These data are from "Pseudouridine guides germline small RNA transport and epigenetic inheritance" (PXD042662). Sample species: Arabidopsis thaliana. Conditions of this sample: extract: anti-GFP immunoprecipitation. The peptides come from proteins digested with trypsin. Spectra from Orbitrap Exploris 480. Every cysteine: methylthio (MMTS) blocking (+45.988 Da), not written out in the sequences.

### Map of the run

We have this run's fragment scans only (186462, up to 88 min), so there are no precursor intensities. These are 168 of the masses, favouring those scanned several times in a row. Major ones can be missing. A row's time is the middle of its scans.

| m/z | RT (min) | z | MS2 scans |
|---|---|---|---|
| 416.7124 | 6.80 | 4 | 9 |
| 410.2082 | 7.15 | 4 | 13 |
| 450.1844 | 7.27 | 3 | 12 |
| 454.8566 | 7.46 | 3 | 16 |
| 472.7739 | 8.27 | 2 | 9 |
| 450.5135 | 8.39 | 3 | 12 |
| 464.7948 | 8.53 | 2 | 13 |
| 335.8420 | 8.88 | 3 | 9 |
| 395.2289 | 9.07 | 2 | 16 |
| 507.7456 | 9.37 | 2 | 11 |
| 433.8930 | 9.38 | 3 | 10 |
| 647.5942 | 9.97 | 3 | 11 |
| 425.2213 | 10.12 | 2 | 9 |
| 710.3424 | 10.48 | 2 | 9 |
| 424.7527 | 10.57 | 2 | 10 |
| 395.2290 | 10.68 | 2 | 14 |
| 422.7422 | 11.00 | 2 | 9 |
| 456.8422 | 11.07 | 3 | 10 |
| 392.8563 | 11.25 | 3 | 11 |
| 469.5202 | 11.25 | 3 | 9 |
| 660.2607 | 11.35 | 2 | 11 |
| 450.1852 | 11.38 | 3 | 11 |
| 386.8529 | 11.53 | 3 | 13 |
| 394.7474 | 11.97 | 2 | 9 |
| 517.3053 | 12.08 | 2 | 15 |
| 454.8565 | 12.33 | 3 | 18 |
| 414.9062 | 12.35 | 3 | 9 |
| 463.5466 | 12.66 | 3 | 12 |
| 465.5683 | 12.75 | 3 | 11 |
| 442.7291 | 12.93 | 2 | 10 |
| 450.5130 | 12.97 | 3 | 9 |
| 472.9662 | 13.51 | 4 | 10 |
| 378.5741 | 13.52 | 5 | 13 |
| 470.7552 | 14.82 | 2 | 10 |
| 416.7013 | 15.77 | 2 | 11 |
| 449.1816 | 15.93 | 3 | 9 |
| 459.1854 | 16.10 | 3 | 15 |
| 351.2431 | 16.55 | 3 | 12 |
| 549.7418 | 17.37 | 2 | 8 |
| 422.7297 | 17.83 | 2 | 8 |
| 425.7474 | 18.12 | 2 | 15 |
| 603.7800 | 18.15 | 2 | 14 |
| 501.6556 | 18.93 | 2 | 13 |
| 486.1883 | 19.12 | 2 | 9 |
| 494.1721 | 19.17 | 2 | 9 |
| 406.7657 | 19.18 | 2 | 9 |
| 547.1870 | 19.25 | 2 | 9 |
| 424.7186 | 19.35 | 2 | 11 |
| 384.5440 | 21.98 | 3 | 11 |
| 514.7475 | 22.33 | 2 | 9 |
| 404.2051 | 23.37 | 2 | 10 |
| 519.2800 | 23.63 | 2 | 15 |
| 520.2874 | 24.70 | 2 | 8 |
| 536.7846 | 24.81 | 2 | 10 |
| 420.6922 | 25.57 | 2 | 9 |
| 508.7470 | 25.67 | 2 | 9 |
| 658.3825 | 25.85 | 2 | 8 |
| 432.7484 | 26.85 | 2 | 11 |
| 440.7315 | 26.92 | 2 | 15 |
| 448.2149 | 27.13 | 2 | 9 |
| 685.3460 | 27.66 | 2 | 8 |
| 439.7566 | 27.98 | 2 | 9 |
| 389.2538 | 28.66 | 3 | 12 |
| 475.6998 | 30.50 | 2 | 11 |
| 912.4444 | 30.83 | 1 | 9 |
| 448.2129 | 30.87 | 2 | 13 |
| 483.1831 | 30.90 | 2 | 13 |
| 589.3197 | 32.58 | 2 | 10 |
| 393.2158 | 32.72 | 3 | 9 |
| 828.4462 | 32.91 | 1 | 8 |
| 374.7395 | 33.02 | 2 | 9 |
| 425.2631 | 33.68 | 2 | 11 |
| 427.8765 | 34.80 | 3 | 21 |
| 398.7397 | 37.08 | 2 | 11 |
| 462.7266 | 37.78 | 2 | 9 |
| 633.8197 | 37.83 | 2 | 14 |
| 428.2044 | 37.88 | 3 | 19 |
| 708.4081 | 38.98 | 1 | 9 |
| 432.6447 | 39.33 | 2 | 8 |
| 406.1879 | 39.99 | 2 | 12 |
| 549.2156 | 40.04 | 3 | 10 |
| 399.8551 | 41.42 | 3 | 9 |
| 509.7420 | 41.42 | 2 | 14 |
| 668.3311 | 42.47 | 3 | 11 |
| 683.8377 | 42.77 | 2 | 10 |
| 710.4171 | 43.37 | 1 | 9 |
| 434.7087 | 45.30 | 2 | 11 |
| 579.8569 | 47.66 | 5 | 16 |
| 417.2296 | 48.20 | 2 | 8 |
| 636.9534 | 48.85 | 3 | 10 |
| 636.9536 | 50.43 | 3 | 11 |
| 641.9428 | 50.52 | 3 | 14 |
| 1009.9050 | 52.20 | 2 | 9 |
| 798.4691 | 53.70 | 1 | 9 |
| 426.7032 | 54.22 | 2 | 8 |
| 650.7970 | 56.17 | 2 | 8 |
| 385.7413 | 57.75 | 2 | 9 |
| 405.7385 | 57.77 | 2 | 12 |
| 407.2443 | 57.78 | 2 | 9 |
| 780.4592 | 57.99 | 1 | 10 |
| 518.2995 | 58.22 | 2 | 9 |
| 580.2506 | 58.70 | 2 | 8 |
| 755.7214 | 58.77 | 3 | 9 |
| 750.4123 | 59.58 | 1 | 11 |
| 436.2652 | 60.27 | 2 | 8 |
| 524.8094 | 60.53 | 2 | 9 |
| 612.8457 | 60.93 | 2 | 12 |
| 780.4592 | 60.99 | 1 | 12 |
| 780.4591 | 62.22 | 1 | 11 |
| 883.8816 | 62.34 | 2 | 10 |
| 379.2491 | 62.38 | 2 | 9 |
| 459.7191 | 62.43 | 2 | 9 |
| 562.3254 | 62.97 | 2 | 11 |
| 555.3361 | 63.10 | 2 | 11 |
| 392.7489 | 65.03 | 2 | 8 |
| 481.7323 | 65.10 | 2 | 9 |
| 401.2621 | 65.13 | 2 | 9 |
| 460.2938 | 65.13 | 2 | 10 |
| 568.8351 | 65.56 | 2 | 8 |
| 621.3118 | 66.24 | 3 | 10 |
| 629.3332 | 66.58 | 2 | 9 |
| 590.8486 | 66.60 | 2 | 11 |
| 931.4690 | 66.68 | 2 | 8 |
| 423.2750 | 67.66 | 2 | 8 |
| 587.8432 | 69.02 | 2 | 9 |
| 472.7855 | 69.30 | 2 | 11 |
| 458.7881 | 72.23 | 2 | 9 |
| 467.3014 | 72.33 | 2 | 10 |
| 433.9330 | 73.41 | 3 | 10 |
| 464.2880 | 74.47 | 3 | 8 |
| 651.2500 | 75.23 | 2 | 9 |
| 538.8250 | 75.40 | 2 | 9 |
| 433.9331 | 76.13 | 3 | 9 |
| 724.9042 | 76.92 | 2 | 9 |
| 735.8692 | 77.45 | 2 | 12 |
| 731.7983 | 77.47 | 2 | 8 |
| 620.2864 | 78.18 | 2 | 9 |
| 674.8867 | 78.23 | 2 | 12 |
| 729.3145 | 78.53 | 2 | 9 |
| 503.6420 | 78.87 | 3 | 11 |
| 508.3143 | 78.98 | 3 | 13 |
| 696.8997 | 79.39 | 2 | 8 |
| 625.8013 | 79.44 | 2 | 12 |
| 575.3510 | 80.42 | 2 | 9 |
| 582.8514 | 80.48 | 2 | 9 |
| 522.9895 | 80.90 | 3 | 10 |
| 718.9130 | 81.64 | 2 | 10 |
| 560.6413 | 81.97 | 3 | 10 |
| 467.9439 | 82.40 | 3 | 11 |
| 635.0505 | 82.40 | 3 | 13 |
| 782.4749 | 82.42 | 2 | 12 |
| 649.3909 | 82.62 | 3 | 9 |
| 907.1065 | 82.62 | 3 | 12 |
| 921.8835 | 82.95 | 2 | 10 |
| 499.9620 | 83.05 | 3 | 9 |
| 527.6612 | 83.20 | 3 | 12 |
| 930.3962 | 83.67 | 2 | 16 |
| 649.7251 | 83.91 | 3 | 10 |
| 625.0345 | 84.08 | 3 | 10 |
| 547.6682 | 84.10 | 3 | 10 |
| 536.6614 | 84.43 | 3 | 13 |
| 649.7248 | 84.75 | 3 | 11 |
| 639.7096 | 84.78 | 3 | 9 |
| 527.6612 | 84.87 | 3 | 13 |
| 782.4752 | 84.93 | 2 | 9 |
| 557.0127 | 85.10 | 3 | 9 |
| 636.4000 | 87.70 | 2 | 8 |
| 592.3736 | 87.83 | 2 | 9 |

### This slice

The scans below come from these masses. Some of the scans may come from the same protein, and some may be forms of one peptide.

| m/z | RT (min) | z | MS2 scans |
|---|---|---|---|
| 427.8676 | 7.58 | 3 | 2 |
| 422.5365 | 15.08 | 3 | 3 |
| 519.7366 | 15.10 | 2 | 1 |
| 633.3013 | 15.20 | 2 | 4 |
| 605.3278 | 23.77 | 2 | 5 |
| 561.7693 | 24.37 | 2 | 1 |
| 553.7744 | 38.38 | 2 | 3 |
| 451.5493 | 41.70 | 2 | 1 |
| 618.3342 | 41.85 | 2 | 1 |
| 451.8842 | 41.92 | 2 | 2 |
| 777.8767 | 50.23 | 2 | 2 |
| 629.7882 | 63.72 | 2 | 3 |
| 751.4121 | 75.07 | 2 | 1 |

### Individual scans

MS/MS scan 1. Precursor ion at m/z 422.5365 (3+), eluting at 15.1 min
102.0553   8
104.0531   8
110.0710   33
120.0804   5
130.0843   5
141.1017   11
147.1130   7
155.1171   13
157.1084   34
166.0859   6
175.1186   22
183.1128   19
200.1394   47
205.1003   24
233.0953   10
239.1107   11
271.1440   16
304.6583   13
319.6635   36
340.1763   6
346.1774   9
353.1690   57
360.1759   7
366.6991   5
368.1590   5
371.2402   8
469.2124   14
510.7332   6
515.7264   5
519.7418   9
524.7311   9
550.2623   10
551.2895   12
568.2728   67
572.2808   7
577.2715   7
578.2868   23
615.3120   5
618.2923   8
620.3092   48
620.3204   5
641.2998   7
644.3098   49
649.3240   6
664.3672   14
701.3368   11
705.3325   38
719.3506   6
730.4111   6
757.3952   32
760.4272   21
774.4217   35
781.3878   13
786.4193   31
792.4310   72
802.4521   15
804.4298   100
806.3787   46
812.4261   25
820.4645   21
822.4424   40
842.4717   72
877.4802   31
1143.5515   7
Leading candidate: NLTMTHETYR
Assignment confidence: confident
Competing matches: none in contention
From: COP1-interactive protein 1 (CIP1, F4JZY1)
Identified fragments:
102.0553   8 = E immonium
104.0531   8 = M immonium
110.0710   33 = H immonium
120.0804   5 = unassigned
130.0843   5 = unassigned
141.1017   11 = unassigned
147.1130   7 = unassigned
155.1171   13 = unassigned
157.1084   34 = y1-H2O
166.0859   6 = unassigned
175.1186   22 = y1
183.1128   19 = unassigned
200.1394   47 = a2
205.1003   24 = unassigned
233.0953   10 = unassigned
239.1107   11 = unassigned
271.1440   16 = unassigned
304.6583   13 = unassigned
319.6635   36 = unassigned
340.1763   6 = unassigned
346.1774   9 = int. LTM
353.1690   57 = y5 2+
360.1759   7 = unassigned
366.6991   5 = unassigned
368.1590   5 = int. THE
371.2402   8 = unassigned
469.2124   14 = y7 2+
510.7332   6 = y8-H2O 2+
515.7264   5 = unassigned
519.7418   9 = y8 2+
524.7311   9 = unassigned
550.2623   10 = y4-H2O
551.2895   12 = unassigned
568.2728   67 = y4
572.2808   7 = unassigned
577.2715   7 = unassigned
578.2868   23 = unassigned
615.3120   5 = unassigned
618.2923   8 = unassigned
620.3092   48 = unassigned
620.3204   5 = unassigned
641.2998   7 = unassigned
644.3098   49 = unassigned
649.3240   6 = unassigned
664.3672   14 = unassigned
701.3368   11 = unassigned
705.3325   38 = y5
719.3506   6 = unassigned
730.4111   6 = unassigned
757.3952   32 = unassigned
760.4272   21 = unassigned
774.4217   35 = unassigned
781.3878   13 = unassigned
786.4193   31 = unassigned
792.4310   72 = unassigned
802.4521   15 = unassigned
804.4298   100 = unassigned
806.3787   46 = y6
812.4261   25 = unassigned
820.4645   21 = unassigned
822.4424   40 = unassigned
842.4717   72 = unassigned
877.4802   31 = unassigned
1143.5515   7 = unassigned

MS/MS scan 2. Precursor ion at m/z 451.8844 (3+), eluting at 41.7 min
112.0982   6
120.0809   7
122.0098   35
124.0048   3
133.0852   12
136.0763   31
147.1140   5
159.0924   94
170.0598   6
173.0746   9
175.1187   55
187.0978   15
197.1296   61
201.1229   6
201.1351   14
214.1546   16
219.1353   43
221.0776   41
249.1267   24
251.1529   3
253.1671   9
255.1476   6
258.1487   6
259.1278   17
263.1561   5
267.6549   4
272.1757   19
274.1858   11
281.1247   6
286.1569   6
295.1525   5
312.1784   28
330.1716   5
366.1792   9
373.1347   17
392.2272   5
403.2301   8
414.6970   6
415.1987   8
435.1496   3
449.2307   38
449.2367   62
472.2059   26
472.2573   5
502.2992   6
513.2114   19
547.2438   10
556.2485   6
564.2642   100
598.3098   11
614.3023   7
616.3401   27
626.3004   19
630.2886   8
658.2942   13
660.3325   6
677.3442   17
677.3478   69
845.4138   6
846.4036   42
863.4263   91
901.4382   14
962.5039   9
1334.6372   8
Leading candidate: QLCVWIDHHR selected as M+1
Assignment confidence: confident
Competing matches: none in contention
From: COP1-interactive protein 1 (CIP1, F4JZY1)
Identified fragments:
112.0982   6 = unassigned
120.0809   7 = unassigned
122.0098   35 = unassigned
124.0048   3 = unassigned
133.0852   12 = unassigned
136.0763   31 = unassigned
147.1140   5 = unassigned
159.0924   94 = W immonium
170.0598   6 = unassigned
173.0746   9 = unassigned
175.1187   55 = y1
187.0978   15 = unassigned
197.1296   61 = unassigned
201.1229   6 = unassigned
201.1351   14 = unassigned
214.1546   16 = a2
219.1353   43 = unassigned
221.0776   41 = unassigned
249.1267   24 = unassigned
251.1529   3 = unassigned
253.1671   9 = unassigned
255.1476   6 = unassigned
258.1487   6 = unassigned
259.1278   17 = unassigned
263.1561   5 = unassigned
267.6549   4 = unassigned
272.1757   19 = unassigned
274.1858   11 = unassigned
281.1247   6 = unassigned
286.1569   6 = int. VW
295.1525   5 = y2-NH3
312.1784   28 = y2
330.1716   5 = y5-H2O 2+
366.1792   9 = int. IDH
373.1347   17 = b3-H2O
392.2272   5 = unassigned
403.2301   8 = unassigned
414.6970   6 = unassigned
415.1987   8 = int. WID
435.1496   3 = int. CVW
449.2307   38 = unassigned
449.2367   62 = y3
472.2059   26 = b4-H2O
472.2573   5 = unassigned
502.2992   6 = unassigned
513.2114   19 = unassigned
547.2438   10 = unassigned
556.2485   6 = y8 2+
564.2642   100 = y4
598.3098   11 = unassigned
614.3023   7 = unassigned
616.3401   27 = unassigned
626.3004   19 = unassigned
630.2886   8 = unassigned
658.2942   13 = unassigned
660.3325   6 = unassigned
677.3442   17 = unassigned
677.3478   69 = y5
845.4138   6 = y6-H2O
846.4036   42 = y6-NH3
863.4263   91 = y6
901.4382   14 = unassigned
962.5039   9 = y7
1334.6372   8 = unassigned

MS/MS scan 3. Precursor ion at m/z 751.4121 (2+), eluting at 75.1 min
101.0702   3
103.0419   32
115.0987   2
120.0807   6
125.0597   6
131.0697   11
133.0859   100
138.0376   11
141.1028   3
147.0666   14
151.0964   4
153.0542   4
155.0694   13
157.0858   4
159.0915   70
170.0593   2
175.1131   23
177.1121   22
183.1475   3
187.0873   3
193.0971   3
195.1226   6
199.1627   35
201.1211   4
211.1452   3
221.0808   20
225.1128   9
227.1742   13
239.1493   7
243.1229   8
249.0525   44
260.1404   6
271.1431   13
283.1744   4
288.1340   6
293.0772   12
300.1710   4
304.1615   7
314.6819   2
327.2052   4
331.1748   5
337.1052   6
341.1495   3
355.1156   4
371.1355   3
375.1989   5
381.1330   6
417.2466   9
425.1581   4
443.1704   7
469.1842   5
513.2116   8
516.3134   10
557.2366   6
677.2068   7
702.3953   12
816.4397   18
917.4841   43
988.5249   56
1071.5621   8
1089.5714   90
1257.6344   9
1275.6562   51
Leading candidate: ILWTATNWVIER
Assignment confidence: confident
Competing matches: none in contention
From: COP1-interactive protein 1 (CIP1, F4JZY1)
Identified fragments:
101.0702   3 = unassigned
103.0419   32 = unassigned
115.0987   2 = unassigned
120.0807   6 = unassigned
125.0597   6 = unassigned
131.0697   11 = unassigned
133.0859   100 = unassigned
138.0376   11 = unassigned
141.1028   3 = unassigned
147.0666   14 = unassigned
151.0964   4 = unassigned
153.0542   4 = unassigned
155.0694   13 = unassigned
157.0858   4 = unassigned
159.0915   70 = W immonium
170.0593   2 = unassigned
175.1131   23 = unassigned
177.1121   22 = unassigned
183.1475   3 = unassigned
187.0873   3 = unassigned
193.0971   3 = unassigned
195.1226   6 = unassigned
199.1627   35 = unassigned
201.1211   4 = unassigned
211.1452   3 = unassigned
221.0808   20 = unassigned
225.1128   9 = unassigned
227.1742   13 = b2
239.1493   7 = unassigned
243.1229   8 = unassigned
249.0525   44 = unassigned
260.1404   6 = int. WT-CO
271.1431   13 = unassigned
283.1744   4 = unassigned
288.1340   6 = int. WT
293.0772   12 = unassigned
300.1710   4 = int. LW
304.1615   7 = y2
314.6819   2 = unassigned
327.2052   4 = unassigned
331.1748   5 = unassigned
337.1052   6 = unassigned
341.1495   3 = unassigned
355.1156   4 = unassigned
371.1355   3 = unassigned
375.1989   5 = unassigned
381.1330   6 = unassigned
417.2466   9 = y3
425.1581   4 = unassigned
443.1704   7 = unassigned
469.1842   5 = unassigned
513.2116   8 = unassigned
516.3134   10 = y4
557.2366   6 = unassigned
677.2068   7 = unassigned
702.3953   12 = y5
816.4397   18 = y6
917.4841   43 = y7
988.5249   56 = y8
1071.5621   8 = y9-H2O
1089.5714   90 = y9
1257.6344   9 = y10-H2O
1275.6562   51 = y10

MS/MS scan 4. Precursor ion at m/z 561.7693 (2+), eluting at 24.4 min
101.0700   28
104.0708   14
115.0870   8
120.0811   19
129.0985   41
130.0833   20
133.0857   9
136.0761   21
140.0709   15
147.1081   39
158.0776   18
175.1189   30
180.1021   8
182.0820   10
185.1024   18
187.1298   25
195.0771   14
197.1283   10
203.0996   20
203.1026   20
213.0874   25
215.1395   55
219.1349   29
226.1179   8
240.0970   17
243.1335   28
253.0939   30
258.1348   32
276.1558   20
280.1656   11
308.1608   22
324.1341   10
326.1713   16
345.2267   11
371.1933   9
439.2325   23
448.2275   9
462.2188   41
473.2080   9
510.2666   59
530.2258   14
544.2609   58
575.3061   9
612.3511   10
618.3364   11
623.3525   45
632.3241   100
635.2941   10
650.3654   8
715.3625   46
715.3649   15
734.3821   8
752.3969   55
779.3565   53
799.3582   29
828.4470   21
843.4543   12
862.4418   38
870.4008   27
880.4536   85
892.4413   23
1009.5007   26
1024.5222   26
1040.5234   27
Leading candidate: ETLM[Oxidation]GLGEEK
Assignment confidence: confident
Competing matches: none in contention
From: COP1-interactive protein 1 (CIP1, F4JZY1)
Identified fragments:
101.0700   28 = unassigned
104.0708   14 = unassigned
115.0870   8 = unassigned
120.0811   19 = unassigned
129.0985   41 = unassigned
130.0833   20 = unassigned
133.0857   9 = unassigned
136.0761   21 = unassigned
140.0709   15 = unassigned
147.1081   39 = unassigned
158.0776   18 = unassigned
175.1189   30 = unassigned
180.1021   8 = unassigned
182.0820   10 = unassigned
185.1024   18 = unassigned
187.1298   25 = unassigned
195.0771   14 = unassigned
197.1283   10 = unassigned
203.0996   20 = unassigned
203.1026   20 = a2
213.0874   25 = b2-H2O
215.1395   55 = unassigned
219.1349   29 = unassigned
226.1179   8 = unassigned
240.0970   17 = unassigned
243.1335   28 = unassigned
253.0939   30 = unassigned
258.1348   32 = unassigned
276.1558   20 = y2
280.1656   11 = unassigned
308.1608   22 = unassigned
324.1341   10 = unassigned
326.1713   16 = b3-H2O
345.2267   11 = unassigned
371.1933   9 = unassigned
439.2325   23 = unassigned
448.2275   9 = unassigned
462.2188   41 = y4
473.2080   9 = b4-H2O
510.2666   59 = unassigned
530.2258   14 = b5-H2O
544.2609   58 = unassigned
575.3061   9 = y5
612.3511   10 = unassigned
618.3364   11 = unassigned
623.3525   45 = unassigned
632.3241   100 = y6
635.2941   10 = unassigned
650.3654   8 = unassigned
715.3625   46 = y7-CH4SO
715.3649   15 = unassigned
734.3821   8 = unassigned
752.3969   55 = unassigned
779.3565   53 = y7
799.3582   29 = unassigned
828.4470   21 = y8-CH4SO
843.4543   12 = unassigned
862.4418   38 = unassigned
870.4008   27 = unassigned
880.4536   85 = unassigned
892.4413   23 = y8
1009.5007   26 = unassigned
1024.5222   26 = unassigned
1040.5234   27 = unassigned

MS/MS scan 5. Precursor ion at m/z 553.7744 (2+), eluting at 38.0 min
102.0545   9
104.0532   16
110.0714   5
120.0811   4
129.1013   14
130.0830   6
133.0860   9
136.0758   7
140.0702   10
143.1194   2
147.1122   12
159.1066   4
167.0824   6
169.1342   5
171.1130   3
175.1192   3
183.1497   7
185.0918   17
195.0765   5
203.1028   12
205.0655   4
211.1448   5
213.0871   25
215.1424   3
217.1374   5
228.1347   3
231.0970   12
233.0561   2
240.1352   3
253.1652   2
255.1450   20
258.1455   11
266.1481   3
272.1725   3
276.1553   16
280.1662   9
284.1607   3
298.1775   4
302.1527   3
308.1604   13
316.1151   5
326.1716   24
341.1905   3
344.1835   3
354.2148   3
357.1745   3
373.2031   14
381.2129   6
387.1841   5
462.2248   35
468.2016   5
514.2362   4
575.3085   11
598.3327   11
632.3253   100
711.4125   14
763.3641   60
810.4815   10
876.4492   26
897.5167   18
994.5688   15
Against scan 4, the neutral mass is about 15.99 Da lighter. Recurring here: that scan's y2, y4, y5 and y6. Shifted by that mass: scan 4's y7 to 763.3641, y8 to 876.4492.
Leading candidate: ETLMGLGEEK
Assignment confidence: confident
Competing matches: none in contention
From: COP1-interactive protein 1 (CIP1, F4JZY1)
Identified fragments:
102.0545   9 = a1
104.0532   16 = M immonium
110.0714   5 = unassigned
120.0811   4 = unassigned
129.1013   14 = y1-H2O
130.0830   6 = unassigned
133.0860   9 = unassigned
136.0758   7 = unassigned
140.0702   10 = unassigned
143.1194   2 = int. GL-CO
147.1122   12 = y1
159.1066   4 = unassigned
167.0824   6 = unassigned
169.1342   5 = unassigned
171.1130   3 = int. GL
175.1192   3 = unassigned
183.1497   7 = unassigned
185.0918   17 = unassigned
195.0765   5 = unassigned
203.1028   12 = a2
205.0655   4 = unassigned
211.1448   5 = unassigned
213.0871   25 = b2-H2O
215.1424   3 = unassigned
217.1374   5 = unassigned
228.1347   3 = int. GLG
231.0970   12 = b2
233.0561   2 = unassigned
240.1352   3 = unassigned
253.1652   2 = unassigned
255.1450   20 = unassigned
258.1455   11 = y2-H2O
266.1481   3 = unassigned
272.1725   3 = unassigned
276.1553   16 = y2
280.1662   9 = unassigned
284.1607   3 = unassigned
298.1775   4 = unassigned
302.1527   3 = int. LMG
308.1604   13 = unassigned
316.1151   5 = int. GEE
326.1716   24 = b3-H2O
341.1905   3 = unassigned
344.1835   3 = b3
354.2148   3 = unassigned
357.1745   3 = int. GLGE
373.2031   14 = unassigned
381.2129   6 = unassigned
387.1841   5 = y3-H2O
462.2248   35 = y4
468.2016   5 = unassigned
514.2362   4 = b5-H2O
575.3085   11 = y5
598.3327   11 = unassigned
632.3253   100 = y6
711.4125   14 = unassigned
763.3641   60 = y7
810.4815   10 = unassigned
876.4492   26 = y8
897.5167   18 = unassigned
994.5688   15 = unassigned

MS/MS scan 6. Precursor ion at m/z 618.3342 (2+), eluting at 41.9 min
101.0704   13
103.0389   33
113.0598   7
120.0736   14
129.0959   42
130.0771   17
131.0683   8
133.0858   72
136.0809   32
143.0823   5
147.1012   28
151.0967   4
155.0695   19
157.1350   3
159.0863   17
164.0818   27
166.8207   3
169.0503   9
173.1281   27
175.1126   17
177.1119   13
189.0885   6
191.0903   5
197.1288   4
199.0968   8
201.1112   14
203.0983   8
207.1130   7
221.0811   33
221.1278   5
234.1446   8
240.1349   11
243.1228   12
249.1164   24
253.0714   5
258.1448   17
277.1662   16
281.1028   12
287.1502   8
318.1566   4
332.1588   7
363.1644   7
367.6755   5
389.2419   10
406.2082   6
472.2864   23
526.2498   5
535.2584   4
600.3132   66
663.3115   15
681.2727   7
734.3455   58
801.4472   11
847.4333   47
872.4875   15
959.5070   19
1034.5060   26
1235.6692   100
Leading candidate: [Delta:H(2)C(2)]-HLEEQALLEK
Assignment confidence: fairly confident
Competing matches: none in contention
From: COP1-interactive protein 1 (CIP1, F4JZY1)
Identified fragments:
101.0704   13 = Q immonium
103.0389   33 = unassigned
113.0598   7 = unassigned
120.0736   14 = unassigned
129.0959   42 = unassigned
130.0771   17 = unassigned
131.0683   8 = unassigned
133.0858   72 = unassigned
136.0809   32 = unassigned
143.0823   5 = unassigned
147.1012   28 = unassigned
151.0967   4 = unassigned
155.0695   19 = unassigned
157.1350   3 = unassigned
159.0863   17 = unassigned
164.0818   27 = b1
166.8207   3 = unassigned
169.0503   9 = unassigned
173.1281   27 = unassigned
175.1126   17 = unassigned
177.1119   13 = unassigned
189.0885   6 = unassigned
191.0903   5 = unassigned
197.1288   4 = unassigned
199.0968   8 = unassigned
201.1112   14 = unassigned
203.0983   8 = unassigned
207.1130   7 = unassigned
221.0811   33 = unassigned
221.1278   5 = unassigned
234.1446   8 = unassigned
240.1349   11 = unassigned
243.1228   12 = unassigned
249.1164   24 = unassigned
253.0714   5 = unassigned
258.1448   17 = y2-H2O
277.1662   16 = b2
281.1028   12 = unassigned
287.1502   8 = unassigned
318.1566   4 = unassigned
332.1588   7 = b5 2+
363.1644   7 = unassigned
367.6755   5 = b6 2+
389.2419   10 = y3
406.2082   6 = b3
472.2864   23 = unassigned
526.2498   5 = unassigned
535.2584   4 = b4
600.3132   66 = unassigned
663.3115   15 = b5
681.2727   7 = unassigned
734.3455   58 = b6
801.4472   11 = unassigned
847.4333   47 = b7
872.4875   15 = unassigned
959.5070   19 = y8
1034.5060   26 = unassigned
1235.6692   100 = precursor

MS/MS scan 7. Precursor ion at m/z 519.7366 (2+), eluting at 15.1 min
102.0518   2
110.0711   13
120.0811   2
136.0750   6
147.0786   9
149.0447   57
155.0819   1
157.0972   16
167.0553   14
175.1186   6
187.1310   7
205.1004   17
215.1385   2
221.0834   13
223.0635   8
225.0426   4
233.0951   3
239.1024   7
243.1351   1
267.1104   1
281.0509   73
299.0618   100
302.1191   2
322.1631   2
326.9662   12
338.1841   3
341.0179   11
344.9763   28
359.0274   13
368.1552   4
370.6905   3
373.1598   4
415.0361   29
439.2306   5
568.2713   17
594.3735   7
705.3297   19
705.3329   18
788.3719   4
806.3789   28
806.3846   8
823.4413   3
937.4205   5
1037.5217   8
Compared with scan 1, the neutral mass is about 227.13 Da lighter. Shared peaks include that scan's y1, y4, y5 and y6.
Leading candidate: TMTHETYR
Assignment confidence: confident
Competing matches: none in contention
From: COP1-interactive protein 1 (CIP1, F4JZY1)
Identified fragments:
102.0518   2 = unassigned
110.0711   13 = H immonium
120.0811   2 = unassigned
136.0750   6 = Y immonium
147.0786   9 = unassigned
149.0447   57 = unassigned
155.0819   1 = unassigned
157.0972   16 = unassigned
167.0553   14 = unassigned
175.1186   6 = y1
187.1310   7 = unassigned
205.1004   17 = a2
215.1385   2 = unassigned
221.0834   13 = unassigned
223.0635   8 = unassigned
225.0426   4 = unassigned
233.0951   3 = b2
239.1024   7 = unassigned
243.1351   1 = unassigned
267.1104   1 = unassigned
281.0509   73 = unassigned
299.0618   100 = unassigned
302.1191   2 = unassigned
322.1631   2 = unassigned
326.9662   12 = unassigned
338.1841   3 = y2
341.0179   11 = unassigned
344.9763   28 = unassigned
359.0274   13 = unassigned
368.1552   4 = int. THE
370.6905   3 = unassigned
373.1598   4 = unassigned
415.0361   29 = unassigned
439.2306   5 = y3
568.2713   17 = y4
594.3735   7 = unassigned
705.3297   19 = unassigned
705.3329   18 = y5
788.3719   4 = y6-H2O
806.3789   28 = y6
806.3846   8 = unassigned
823.4413   3 = unassigned
937.4205   5 = y7
1037.5217   8 = unassigned

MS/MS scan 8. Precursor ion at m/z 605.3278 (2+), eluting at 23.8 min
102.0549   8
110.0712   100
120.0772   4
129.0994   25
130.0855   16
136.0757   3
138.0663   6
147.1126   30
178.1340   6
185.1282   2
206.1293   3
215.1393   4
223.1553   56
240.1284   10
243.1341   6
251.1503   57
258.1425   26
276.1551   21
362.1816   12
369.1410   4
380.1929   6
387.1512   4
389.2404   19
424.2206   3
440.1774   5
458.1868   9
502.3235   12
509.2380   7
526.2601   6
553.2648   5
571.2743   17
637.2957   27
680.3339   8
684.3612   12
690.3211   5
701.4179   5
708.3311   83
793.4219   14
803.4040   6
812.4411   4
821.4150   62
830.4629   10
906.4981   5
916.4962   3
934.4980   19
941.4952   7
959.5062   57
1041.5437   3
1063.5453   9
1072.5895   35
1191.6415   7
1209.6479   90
Relative to scan 6, the neutral mass is about 26.01 Da lighter. Shared peaks include scan 6's y3 and y8. Shifted by that mass: scan 6's b2 to 251.1503, b3 to 380.1929, b4 to 509.2380, b5 to 637.2957, b6 to 708.3311.
Leading candidate: HLEEQALLEK
Assignment confidence: confident
Competing matches: none in contention
From: COP1-interactive protein 1 (CIP1, F4JZY1)
Identified fragments:
102.0549   8 = E immonium
110.0712   100 = H immonium
120.0772   4 = unassigned
129.0994   25 = unassigned
130.0855   16 = y1-NH3
136.0757   3 = unassigned
138.0663   6 = unassigned
147.1126   30 = y1
178.1340   6 = unassigned
185.1282   2 = int. AL
206.1293   3 = unassigned
215.1393   4 = int. LE-CO
223.1553   56 = a2
240.1284   10 = unassigned
243.1341   6 = int. LE
251.1503   57 = b2
258.1425   26 = y2-H2O
276.1551   21 = y2
362.1816   12 = b3-H2O
369.1410   4 = int. EEQ-H2O
380.1929   6 = b3
387.1512   4 = int. EEQ
389.2404   19 = y3
424.2206   3 = unassigned
440.1774   5 = unassigned
458.1868   9 = int. EEQA
502.3235   12 = y4
509.2380   7 = b4
526.2601   6 = unassigned
553.2648   5 = unassigned
571.2743   17 = unassigned
637.2957   27 = b5
680.3339   8 = a6
684.3612   12 = unassigned
690.3211   5 = b6-H2O
701.4179   5 = y6
708.3311   83 = b6
793.4219   14 = a7
803.4040   6 = b7-H2O
812.4411   4 = unassigned
821.4150   62 = b7
830.4629   10 = y7
906.4981   5 = a8
916.4962   3 = b8-H2O
934.4980   19 = b8
941.4952   7 = y8-H2O
959.5062   57 = y8
1041.5437   3 = unassigned
1063.5453   9 = b9
1072.5895   35 = y9
1191.6415   7 = unassigned
1209.6479   90 = precursor

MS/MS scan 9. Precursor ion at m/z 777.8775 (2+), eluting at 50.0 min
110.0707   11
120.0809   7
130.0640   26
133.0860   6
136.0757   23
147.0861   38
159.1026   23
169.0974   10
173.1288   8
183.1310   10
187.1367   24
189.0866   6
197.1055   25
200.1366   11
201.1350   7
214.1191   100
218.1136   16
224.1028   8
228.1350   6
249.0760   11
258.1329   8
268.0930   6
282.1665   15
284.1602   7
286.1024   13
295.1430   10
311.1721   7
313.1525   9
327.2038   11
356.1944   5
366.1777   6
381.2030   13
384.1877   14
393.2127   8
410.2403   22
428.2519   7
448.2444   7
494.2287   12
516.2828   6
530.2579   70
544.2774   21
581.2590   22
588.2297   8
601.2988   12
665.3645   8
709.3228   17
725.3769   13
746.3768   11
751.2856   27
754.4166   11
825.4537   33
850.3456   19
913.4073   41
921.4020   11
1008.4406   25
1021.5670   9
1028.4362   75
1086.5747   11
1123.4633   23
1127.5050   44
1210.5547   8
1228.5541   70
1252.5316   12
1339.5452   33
Leading candidate: VNITVDGFQSMSEK
Assignment confidence: confident
Competing matches: none in contention
From: COP1-interactive protein 1 (CIP1, F4JZY1)
Identified fragments:
110.0707   11 = unassigned
120.0809   7 = F immonium
130.0640   26 = unassigned
133.0860   6 = unassigned
136.0757   23 = unassigned
147.0861   38 = unassigned
159.1026   23 = unassigned
169.0974   10 = unassigned
173.1288   8 = unassigned
183.1310   10 = unassigned
187.1367   24 = unassigned
189.0866   6 = unassigned
197.1055   25 = unassigned
200.1366   11 = unassigned
201.1350   7 = unassigned
214.1191   100 = b2
218.1136   16 = unassigned
224.1028   8 = unassigned
228.1350   6 = unassigned
249.0760   11 = unassigned
258.1329   8 = unassigned
268.0930   6 = unassigned
282.1665   15 = unassigned
284.1602   7 = unassigned
286.1024   13 = unassigned
295.1430   10 = unassigned
311.1721   7 = unassigned
313.1525   9 = unassigned
327.2038   11 = b3
356.1944   5 = unassigned
366.1777   6 = unassigned
381.2030   13 = unassigned
384.1877   14 = unassigned
393.2127   8 = unassigned
410.2403   22 = b4-H2O
428.2519   7 = b4
448.2444   7 = unassigned
494.2287   12 = y4
516.2828   6 = unassigned
530.2579   70 = unassigned
544.2774   21 = unassigned
581.2590   22 = y5
588.2297   8 = unassigned
601.2988   12 = unassigned
665.3645   8 = unassigned
709.3228   17 = y6
725.3769   13 = unassigned
746.3768   11 = unassigned
751.2856   27 = unassigned
754.4166   11 = unassigned
825.4537   33 = unassigned
850.3456   19 = unassigned
913.4073   41 = y8
921.4020   11 = unassigned
1008.4406   25 = unassigned
1021.5670   9 = unassigned
1028.4362   75 = y9
1086.5747   11 = unassigned
1123.4633   23 = unassigned
1127.5050   44 = y10
1210.5547   8 = unassigned
1228.5541   70 = y11
1252.5316   12 = unassigned
1339.5452   33 = unassigned

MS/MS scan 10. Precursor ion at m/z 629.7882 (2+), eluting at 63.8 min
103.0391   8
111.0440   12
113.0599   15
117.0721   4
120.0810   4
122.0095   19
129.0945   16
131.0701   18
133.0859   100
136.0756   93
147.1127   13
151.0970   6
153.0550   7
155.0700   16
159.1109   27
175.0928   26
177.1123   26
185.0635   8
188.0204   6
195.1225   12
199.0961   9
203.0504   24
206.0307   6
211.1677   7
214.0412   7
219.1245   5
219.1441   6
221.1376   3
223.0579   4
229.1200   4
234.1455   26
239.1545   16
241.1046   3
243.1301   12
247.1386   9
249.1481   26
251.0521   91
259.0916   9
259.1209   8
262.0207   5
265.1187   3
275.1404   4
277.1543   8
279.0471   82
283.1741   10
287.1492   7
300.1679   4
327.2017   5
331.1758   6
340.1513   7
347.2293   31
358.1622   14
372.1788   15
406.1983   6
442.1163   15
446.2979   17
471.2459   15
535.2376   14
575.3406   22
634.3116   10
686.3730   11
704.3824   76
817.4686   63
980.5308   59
Leading candidate: CEYLEEVLSK
Assignment confidence: confident
Competing matches: none in contention
From: COP1-interactive protein 1 (CIP1, F4JZY1)
Identified fragments:
103.0391   8 = unassigned
111.0440   12 = unassigned
113.0599   15 = unassigned
117.0721   4 = unassigned
120.0810   4 = unassigned
122.0095   19 = a1
129.0945   16 = unassigned
131.0701   18 = unassigned
133.0859   100 = unassigned
136.0756   93 = Y immonium
147.1127   13 = y1
151.0970   6 = unassigned
153.0550   7 = unassigned
155.0700   16 = unassigned
159.1109   27 = unassigned
175.0928   26 = unassigned
177.1123   26 = unassigned
185.0635   8 = unassigned
188.0204   6 = unassigned
195.1225   12 = unassigned
199.0961   9 = unassigned
203.0504   24 = unassigned
206.0307   6 = unassigned
211.1677   7 = unassigned
214.0412   7 = unassigned
219.1245   5 = unassigned
219.1441   6 = unassigned
221.1376   3 = unassigned
223.0579   4 = unassigned
229.1200   4 = int. EV
234.1455   26 = y2
239.1545   16 = unassigned
241.1046   3 = unassigned
243.1301   12 = unassigned
247.1386   9 = unassigned
249.1481   26 = unassigned
251.0521   91 = a2
259.0916   9 = int. EE
259.1209   8 = unassigned
262.0207   5 = unassigned
265.1187   3 = unassigned
275.1404   4 = unassigned
277.1543   8 = int. YL
279.0471   82 = b2
283.1741   10 = unassigned
287.1492   7 = unassigned
300.1679   4 = unassigned
327.2017   5 = unassigned
331.1758   6 = unassigned
340.1513   7 = int. EEV-H2O
347.2293   31 = y3
358.1622   14 = int. EEV
372.1788   15 = int. LEE
406.1983   6 = int. EYL
442.1163   15 = unassigned
446.2979   17 = y4
471.2459   15 = int. LEEV
535.2376   14 = int. EYLE
575.3406   22 = y5
634.3116   10 = unassigned
686.3730   11 = y6-H2O
704.3824   76 = y6
817.4686   63 = y7
980.5308   59 = y8

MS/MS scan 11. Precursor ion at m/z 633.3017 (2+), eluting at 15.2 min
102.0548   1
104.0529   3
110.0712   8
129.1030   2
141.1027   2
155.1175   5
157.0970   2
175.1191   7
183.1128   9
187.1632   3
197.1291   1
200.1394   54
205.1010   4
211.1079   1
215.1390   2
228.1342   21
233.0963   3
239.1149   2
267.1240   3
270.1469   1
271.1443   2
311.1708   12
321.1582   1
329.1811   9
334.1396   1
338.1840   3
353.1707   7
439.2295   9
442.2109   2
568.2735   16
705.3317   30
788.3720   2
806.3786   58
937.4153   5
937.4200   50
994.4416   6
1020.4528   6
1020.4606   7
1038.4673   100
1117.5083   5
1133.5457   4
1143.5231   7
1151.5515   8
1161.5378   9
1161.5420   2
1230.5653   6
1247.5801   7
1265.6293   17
Same neutral mass as scan 1, in a different charge state and at about the same time. Recurring here: scan 1's y1, y4, y5, y5 2+ and y6.
Leading candidate: NLTMTHETYR
Assignment confidence: confident
Competing matches: none in contention
From: COP1-interactive protein 1 (CIP1, F4JZY1)
Identified fragments:
102.0548   1 = E immonium
104.0529   3 = M immonium
110.0712   8 = H immonium
129.1030   2 = unassigned
141.1027   2 = unassigned
155.1175   5 = unassigned
157.0970   2 = unassigned
175.1191   7 = y1
183.1128   9 = unassigned
187.1632   3 = unassigned
197.1291   1 = int. LT-H2O
200.1394   54 = a2
205.1010   4 = int. TM-CO
211.1079   1 = b2-NH3
215.1390   2 = int. LT
228.1342   21 = b2
233.0963   3 = int. TM
239.1149   2 = int. TH
267.1240   3 = unassigned
270.1469   1 = unassigned
271.1443   2 = unassigned
311.1708   12 = b3-H2O
321.1582   1 = y2-NH3
329.1811   9 = b3
334.1396   1 = unassigned
338.1840   3 = y2
353.1707   7 = y5 2+
439.2295   9 = y3
442.2109   2 = b4-H2O
568.2735   16 = y4
705.3317   30 = y5
788.3720   2 = y6-H2O
806.3786   58 = y6
937.4153   5 = unassigned
937.4200   50 = y7
994.4416   6 = unassigned
1020.4528   6 = unassigned
1020.4606   7 = y8-H2O
1038.4673   100 = y8
1117.5083   5 = unassigned
1133.5457   4 = y9-H2O
1143.5231   7 = unassigned
1151.5515   8 = y9
1161.5378   9 = unassigned
1161.5420   2 = unassigned
1230.5653   6 = unassigned
1247.5801   7 = unassigned
1265.6293   17 = unassigned

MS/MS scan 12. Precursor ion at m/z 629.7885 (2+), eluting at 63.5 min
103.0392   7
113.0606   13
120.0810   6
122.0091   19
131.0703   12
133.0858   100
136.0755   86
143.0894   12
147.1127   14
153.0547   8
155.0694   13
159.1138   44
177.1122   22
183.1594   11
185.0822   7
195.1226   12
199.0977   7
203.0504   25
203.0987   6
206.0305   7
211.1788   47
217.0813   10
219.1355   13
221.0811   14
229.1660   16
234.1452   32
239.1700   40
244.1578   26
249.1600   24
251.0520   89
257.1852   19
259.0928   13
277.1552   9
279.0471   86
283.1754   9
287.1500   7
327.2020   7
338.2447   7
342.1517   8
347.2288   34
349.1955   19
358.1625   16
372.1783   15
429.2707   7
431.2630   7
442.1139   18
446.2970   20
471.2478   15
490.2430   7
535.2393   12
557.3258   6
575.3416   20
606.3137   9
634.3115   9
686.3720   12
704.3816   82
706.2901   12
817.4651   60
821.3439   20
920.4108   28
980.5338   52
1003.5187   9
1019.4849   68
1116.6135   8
Same precursor as scan 10 and at about the same time. Recurring here: scan 10's y1, y2, y3, y4, y5, y6, y7 and y8.
Leading candidate: CEYLEEVLSK
Assignment confidence: confident
Competing matches: none in contention
From: COP1-interactive protein 1 (CIP1, F4JZY1)
Identified fragments:
103.0392   7 = unassigned
113.0606   13 = unassigned
120.0810   6 = unassigned
122.0091   19 = a1
131.0703   12 = unassigned
133.0858   100 = unassigned
136.0755   86 = Y immonium
143.0894   12 = unassigned
147.1127   14 = y1
153.0547   8 = unassigned
155.0694   13 = unassigned
159.1138   44 = unassigned
177.1122   22 = unassigned
183.1594   11 = unassigned
185.0822   7 = unassigned
195.1226   12 = unassigned
199.0977   7 = unassigned
203.0504   25 = unassigned
203.0987   6 = unassigned
206.0305   7 = unassigned
211.1788   47 = unassigned
217.0813   10 = unassigned
219.1355   13 = unassigned
221.0811   14 = unassigned
229.1660   16 = unassigned
234.1452   32 = y2
239.1700   40 = unassigned
244.1578   26 = unassigned
249.1600   24 = int. YL-CO
251.0520   89 = a2
257.1852   19 = unassigned
259.0928   13 = int. EE
277.1552   9 = int. YL
279.0471   86 = b2
283.1754   9 = unassigned
287.1500   7 = unassigned
327.2020   7 = unassigned
338.2447   7 = unassigned
342.1517   8 = unassigned
347.2288   34 = y3
349.1955   19 = unassigned
358.1625   16 = int. EEV
372.1783   15 = int. LEE
429.2707   7 = y4-NH3
431.2630   7 = unassigned
442.1139   18 = b3
446.2970   20 = y4
471.2478   15 = int. LEEV
490.2430   7 = unassigned
535.2393   12 = int. EYLE
557.3258   6 = y5-H2O
575.3416   20 = y5
606.3137   9 = unassigned
634.3115   9 = unassigned
686.3720   12 = y6-H2O
704.3816   82 = y6
706.2901   12 = unassigned
817.4651   60 = y7
821.3439   20 = unassigned
920.4108   28 = unassigned
980.5338   52 = y8
1003.5187   9 = unassigned
1019.4849   68 = unassigned
1116.6135   8 = unassigned

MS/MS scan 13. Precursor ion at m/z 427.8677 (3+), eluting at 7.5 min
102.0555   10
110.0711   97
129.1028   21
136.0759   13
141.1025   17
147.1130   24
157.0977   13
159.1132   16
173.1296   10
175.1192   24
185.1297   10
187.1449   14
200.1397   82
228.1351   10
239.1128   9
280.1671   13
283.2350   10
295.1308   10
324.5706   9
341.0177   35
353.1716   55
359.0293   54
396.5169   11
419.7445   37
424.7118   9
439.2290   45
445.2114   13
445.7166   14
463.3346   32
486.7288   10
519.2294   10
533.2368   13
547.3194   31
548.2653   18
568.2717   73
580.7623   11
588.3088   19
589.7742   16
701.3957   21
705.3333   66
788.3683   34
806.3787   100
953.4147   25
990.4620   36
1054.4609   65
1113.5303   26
Against scan 11, this peptide measures about 15.99 Da heavier. Recurring here: scan 11's b2, y1, y3, y4, y5, y5 2+ and y6. Shifted by that mass: that scan's y7 to 953.4147, y8 to 1054.4609.
Leading candidate: NLTM[Oxidation]THETYR
Assignment confidence: confident
Competing matches: none in contention
From: COP1-interactive protein 1 (CIP1, F4JZY1)
Identified fragments:
102.0555   10 = E immonium
110.0711   97 = H immonium
129.1028   21 = unassigned
136.0759   13 = Y immonium
141.1025   17 = unassigned
147.1130   24 = unassigned
157.0977   13 = unassigned
159.1132   16 = unassigned
173.1296   10 = unassigned
175.1192   24 = y1
185.1297   10 = unassigned
187.1449   14 = unassigned
200.1397   82 = a2
228.1351   10 = b2
239.1128   9 = int. TH
280.1671   13 = unassigned
283.2350   10 = unassigned
295.1308   10 = unassigned
324.5706   9 = unassigned
341.0177   35 = unassigned
353.1716   55 = y5 2+
359.0293   54 = unassigned
396.5169   11 = unassigned
419.7445   37 = unassigned
424.7118   9 = unassigned
439.2290   45 = y3
445.2114   13 = unassigned
445.7166   14 = unassigned
463.3346   32 = unassigned
486.7288   10 = unassigned
519.2294   10 = unassigned
533.2368   13 = unassigned
547.3194   31 = unassigned
548.2653   18 = unassigned
568.2717   73 = y4
580.7623   11 = unassigned
588.3088   19 = unassigned
589.7742   16 = unassigned
701.3957   21 = unassigned
705.3333   66 = y5
788.3683   34 = y6-H2O
806.3787   100 = y6
953.4147   25 = y7
990.4620   36 = y8-CH4SO
1054.4609   65 = y8
1113.5303   26 = unassigned

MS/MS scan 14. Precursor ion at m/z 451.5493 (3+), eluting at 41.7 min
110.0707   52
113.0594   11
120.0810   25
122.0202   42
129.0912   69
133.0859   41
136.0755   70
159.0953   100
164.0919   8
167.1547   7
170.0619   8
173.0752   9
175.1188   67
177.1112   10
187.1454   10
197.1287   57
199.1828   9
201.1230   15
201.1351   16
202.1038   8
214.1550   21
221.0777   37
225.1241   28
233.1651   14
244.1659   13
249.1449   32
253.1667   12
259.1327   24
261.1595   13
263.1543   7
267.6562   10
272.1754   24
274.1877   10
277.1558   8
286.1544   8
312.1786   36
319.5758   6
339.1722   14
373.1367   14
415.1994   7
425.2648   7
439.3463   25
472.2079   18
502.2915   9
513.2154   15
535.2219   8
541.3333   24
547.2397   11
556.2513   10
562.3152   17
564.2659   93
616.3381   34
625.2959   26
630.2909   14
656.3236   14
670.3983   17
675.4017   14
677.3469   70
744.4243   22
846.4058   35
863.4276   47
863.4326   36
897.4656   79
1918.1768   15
Leading candidate: QLCVWIDHHR
Assignment confidence: confident
Competing matches: none in contention
From: COP1-interactive protein 1 (CIP1, F4JZY1)
Identified fragments:
110.0707   52 = H immonium
113.0594   11 = unassigned
120.0810   25 = unassigned
122.0202   42 = unassigned
129.0912   69 = unassigned
133.0859   41 = unassigned
136.0755   70 = unassigned
159.0953   100 = unassigned
164.0919   8 = unassigned
167.1547   7 = unassigned
170.0619   8 = unassigned
173.0752   9 = unassigned
175.1188   67 = y1
177.1112   10 = unassigned
187.1454   10 = unassigned
197.1287   57 = unassigned
199.1828   9 = unassigned
201.1230   15 = unassigned
201.1351   16 = unassigned
202.1038   8 = unassigned
214.1550   21 = a2
221.0777   37 = unassigned
225.1241   28 = y3 2+
233.1651   14 = unassigned
244.1659   13 = unassigned
249.1449   32 = unassigned
253.1667   12 = unassigned
259.1327   24 = unassigned
261.1595   13 = unassigned
263.1543   7 = unassigned
267.6562   10 = unassigned
272.1754   24 = unassigned
274.1877   10 = unassigned
277.1558   8 = unassigned
286.1544   8 = unassigned
312.1786   36 = y2
319.5758   6 = unassigned
339.1722   14 = y5 2+
373.1367   14 = b3-H2O
415.1994   7 = int. WID
425.2648   7 = unassigned
439.3463   25 = unassigned
472.2079   18 = b4-H2O
502.2915   9 = unassigned
513.2154   15 = unassigned
535.2219   8 = unassigned
541.3333   24 = unassigned
547.2397   11 = y4-NH3
556.2513   10 = y8 2+
562.3152   17 = unassigned
564.2659   93 = y4
616.3381   34 = unassigned
625.2959   26 = unassigned
630.2909   14 = unassigned
656.3236   14 = unassigned
670.3983   17 = unassigned
675.4017   14 = unassigned
677.3469   70 = y5
744.4243   22 = unassigned
846.4058   35 = y6-NH3
863.4276   47 = y6
863.4326   36 = unassigned
897.4656   79 = unassigned
1918.1768   15 = unassigned

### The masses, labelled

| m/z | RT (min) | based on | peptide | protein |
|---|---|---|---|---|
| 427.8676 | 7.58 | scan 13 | NLTM[Oxidation]THETYR | CIP1 |
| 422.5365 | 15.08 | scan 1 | NLTMTHETYR | CIP1 |
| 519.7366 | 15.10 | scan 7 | TMTHETYR | CIP1 |
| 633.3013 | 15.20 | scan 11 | NLTMTHETYR | CIP1 |
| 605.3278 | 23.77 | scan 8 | HLEEQALLEK | CIP1 |
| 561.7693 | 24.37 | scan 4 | ETLM[Oxidation]GLGEEK | CIP1 |
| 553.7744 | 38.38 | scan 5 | ETLMGLGEEK | CIP1 |
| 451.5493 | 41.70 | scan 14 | QLCVWIDHHR | CIP1 |
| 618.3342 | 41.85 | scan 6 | [Delta:H(2)C(2)]-HLEEQALLEK | CIP1 |
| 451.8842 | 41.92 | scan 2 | QLCVWIDHHR selected as M+1 | CIP1 |
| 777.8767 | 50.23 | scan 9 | VNITVDGFQSMSEK | CIP1 |
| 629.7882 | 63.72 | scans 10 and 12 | CEYLEEVLSK | CIP1 |
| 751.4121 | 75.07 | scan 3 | ILWTATNWVIER | CIP1 |

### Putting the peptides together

- Scans 1, 2, 3, 4, 5, 6, 7, 8, 9, 10, 11, 12, 13 and 14: 8 peptides of COP1-interactive protein 1 (CIP1, F4JZY1). These scans cover residues 1428-1447, 1457-1470, 1488-1499, 1536-1545, 1551-1560 and 1563-1572 of its 1586 residues.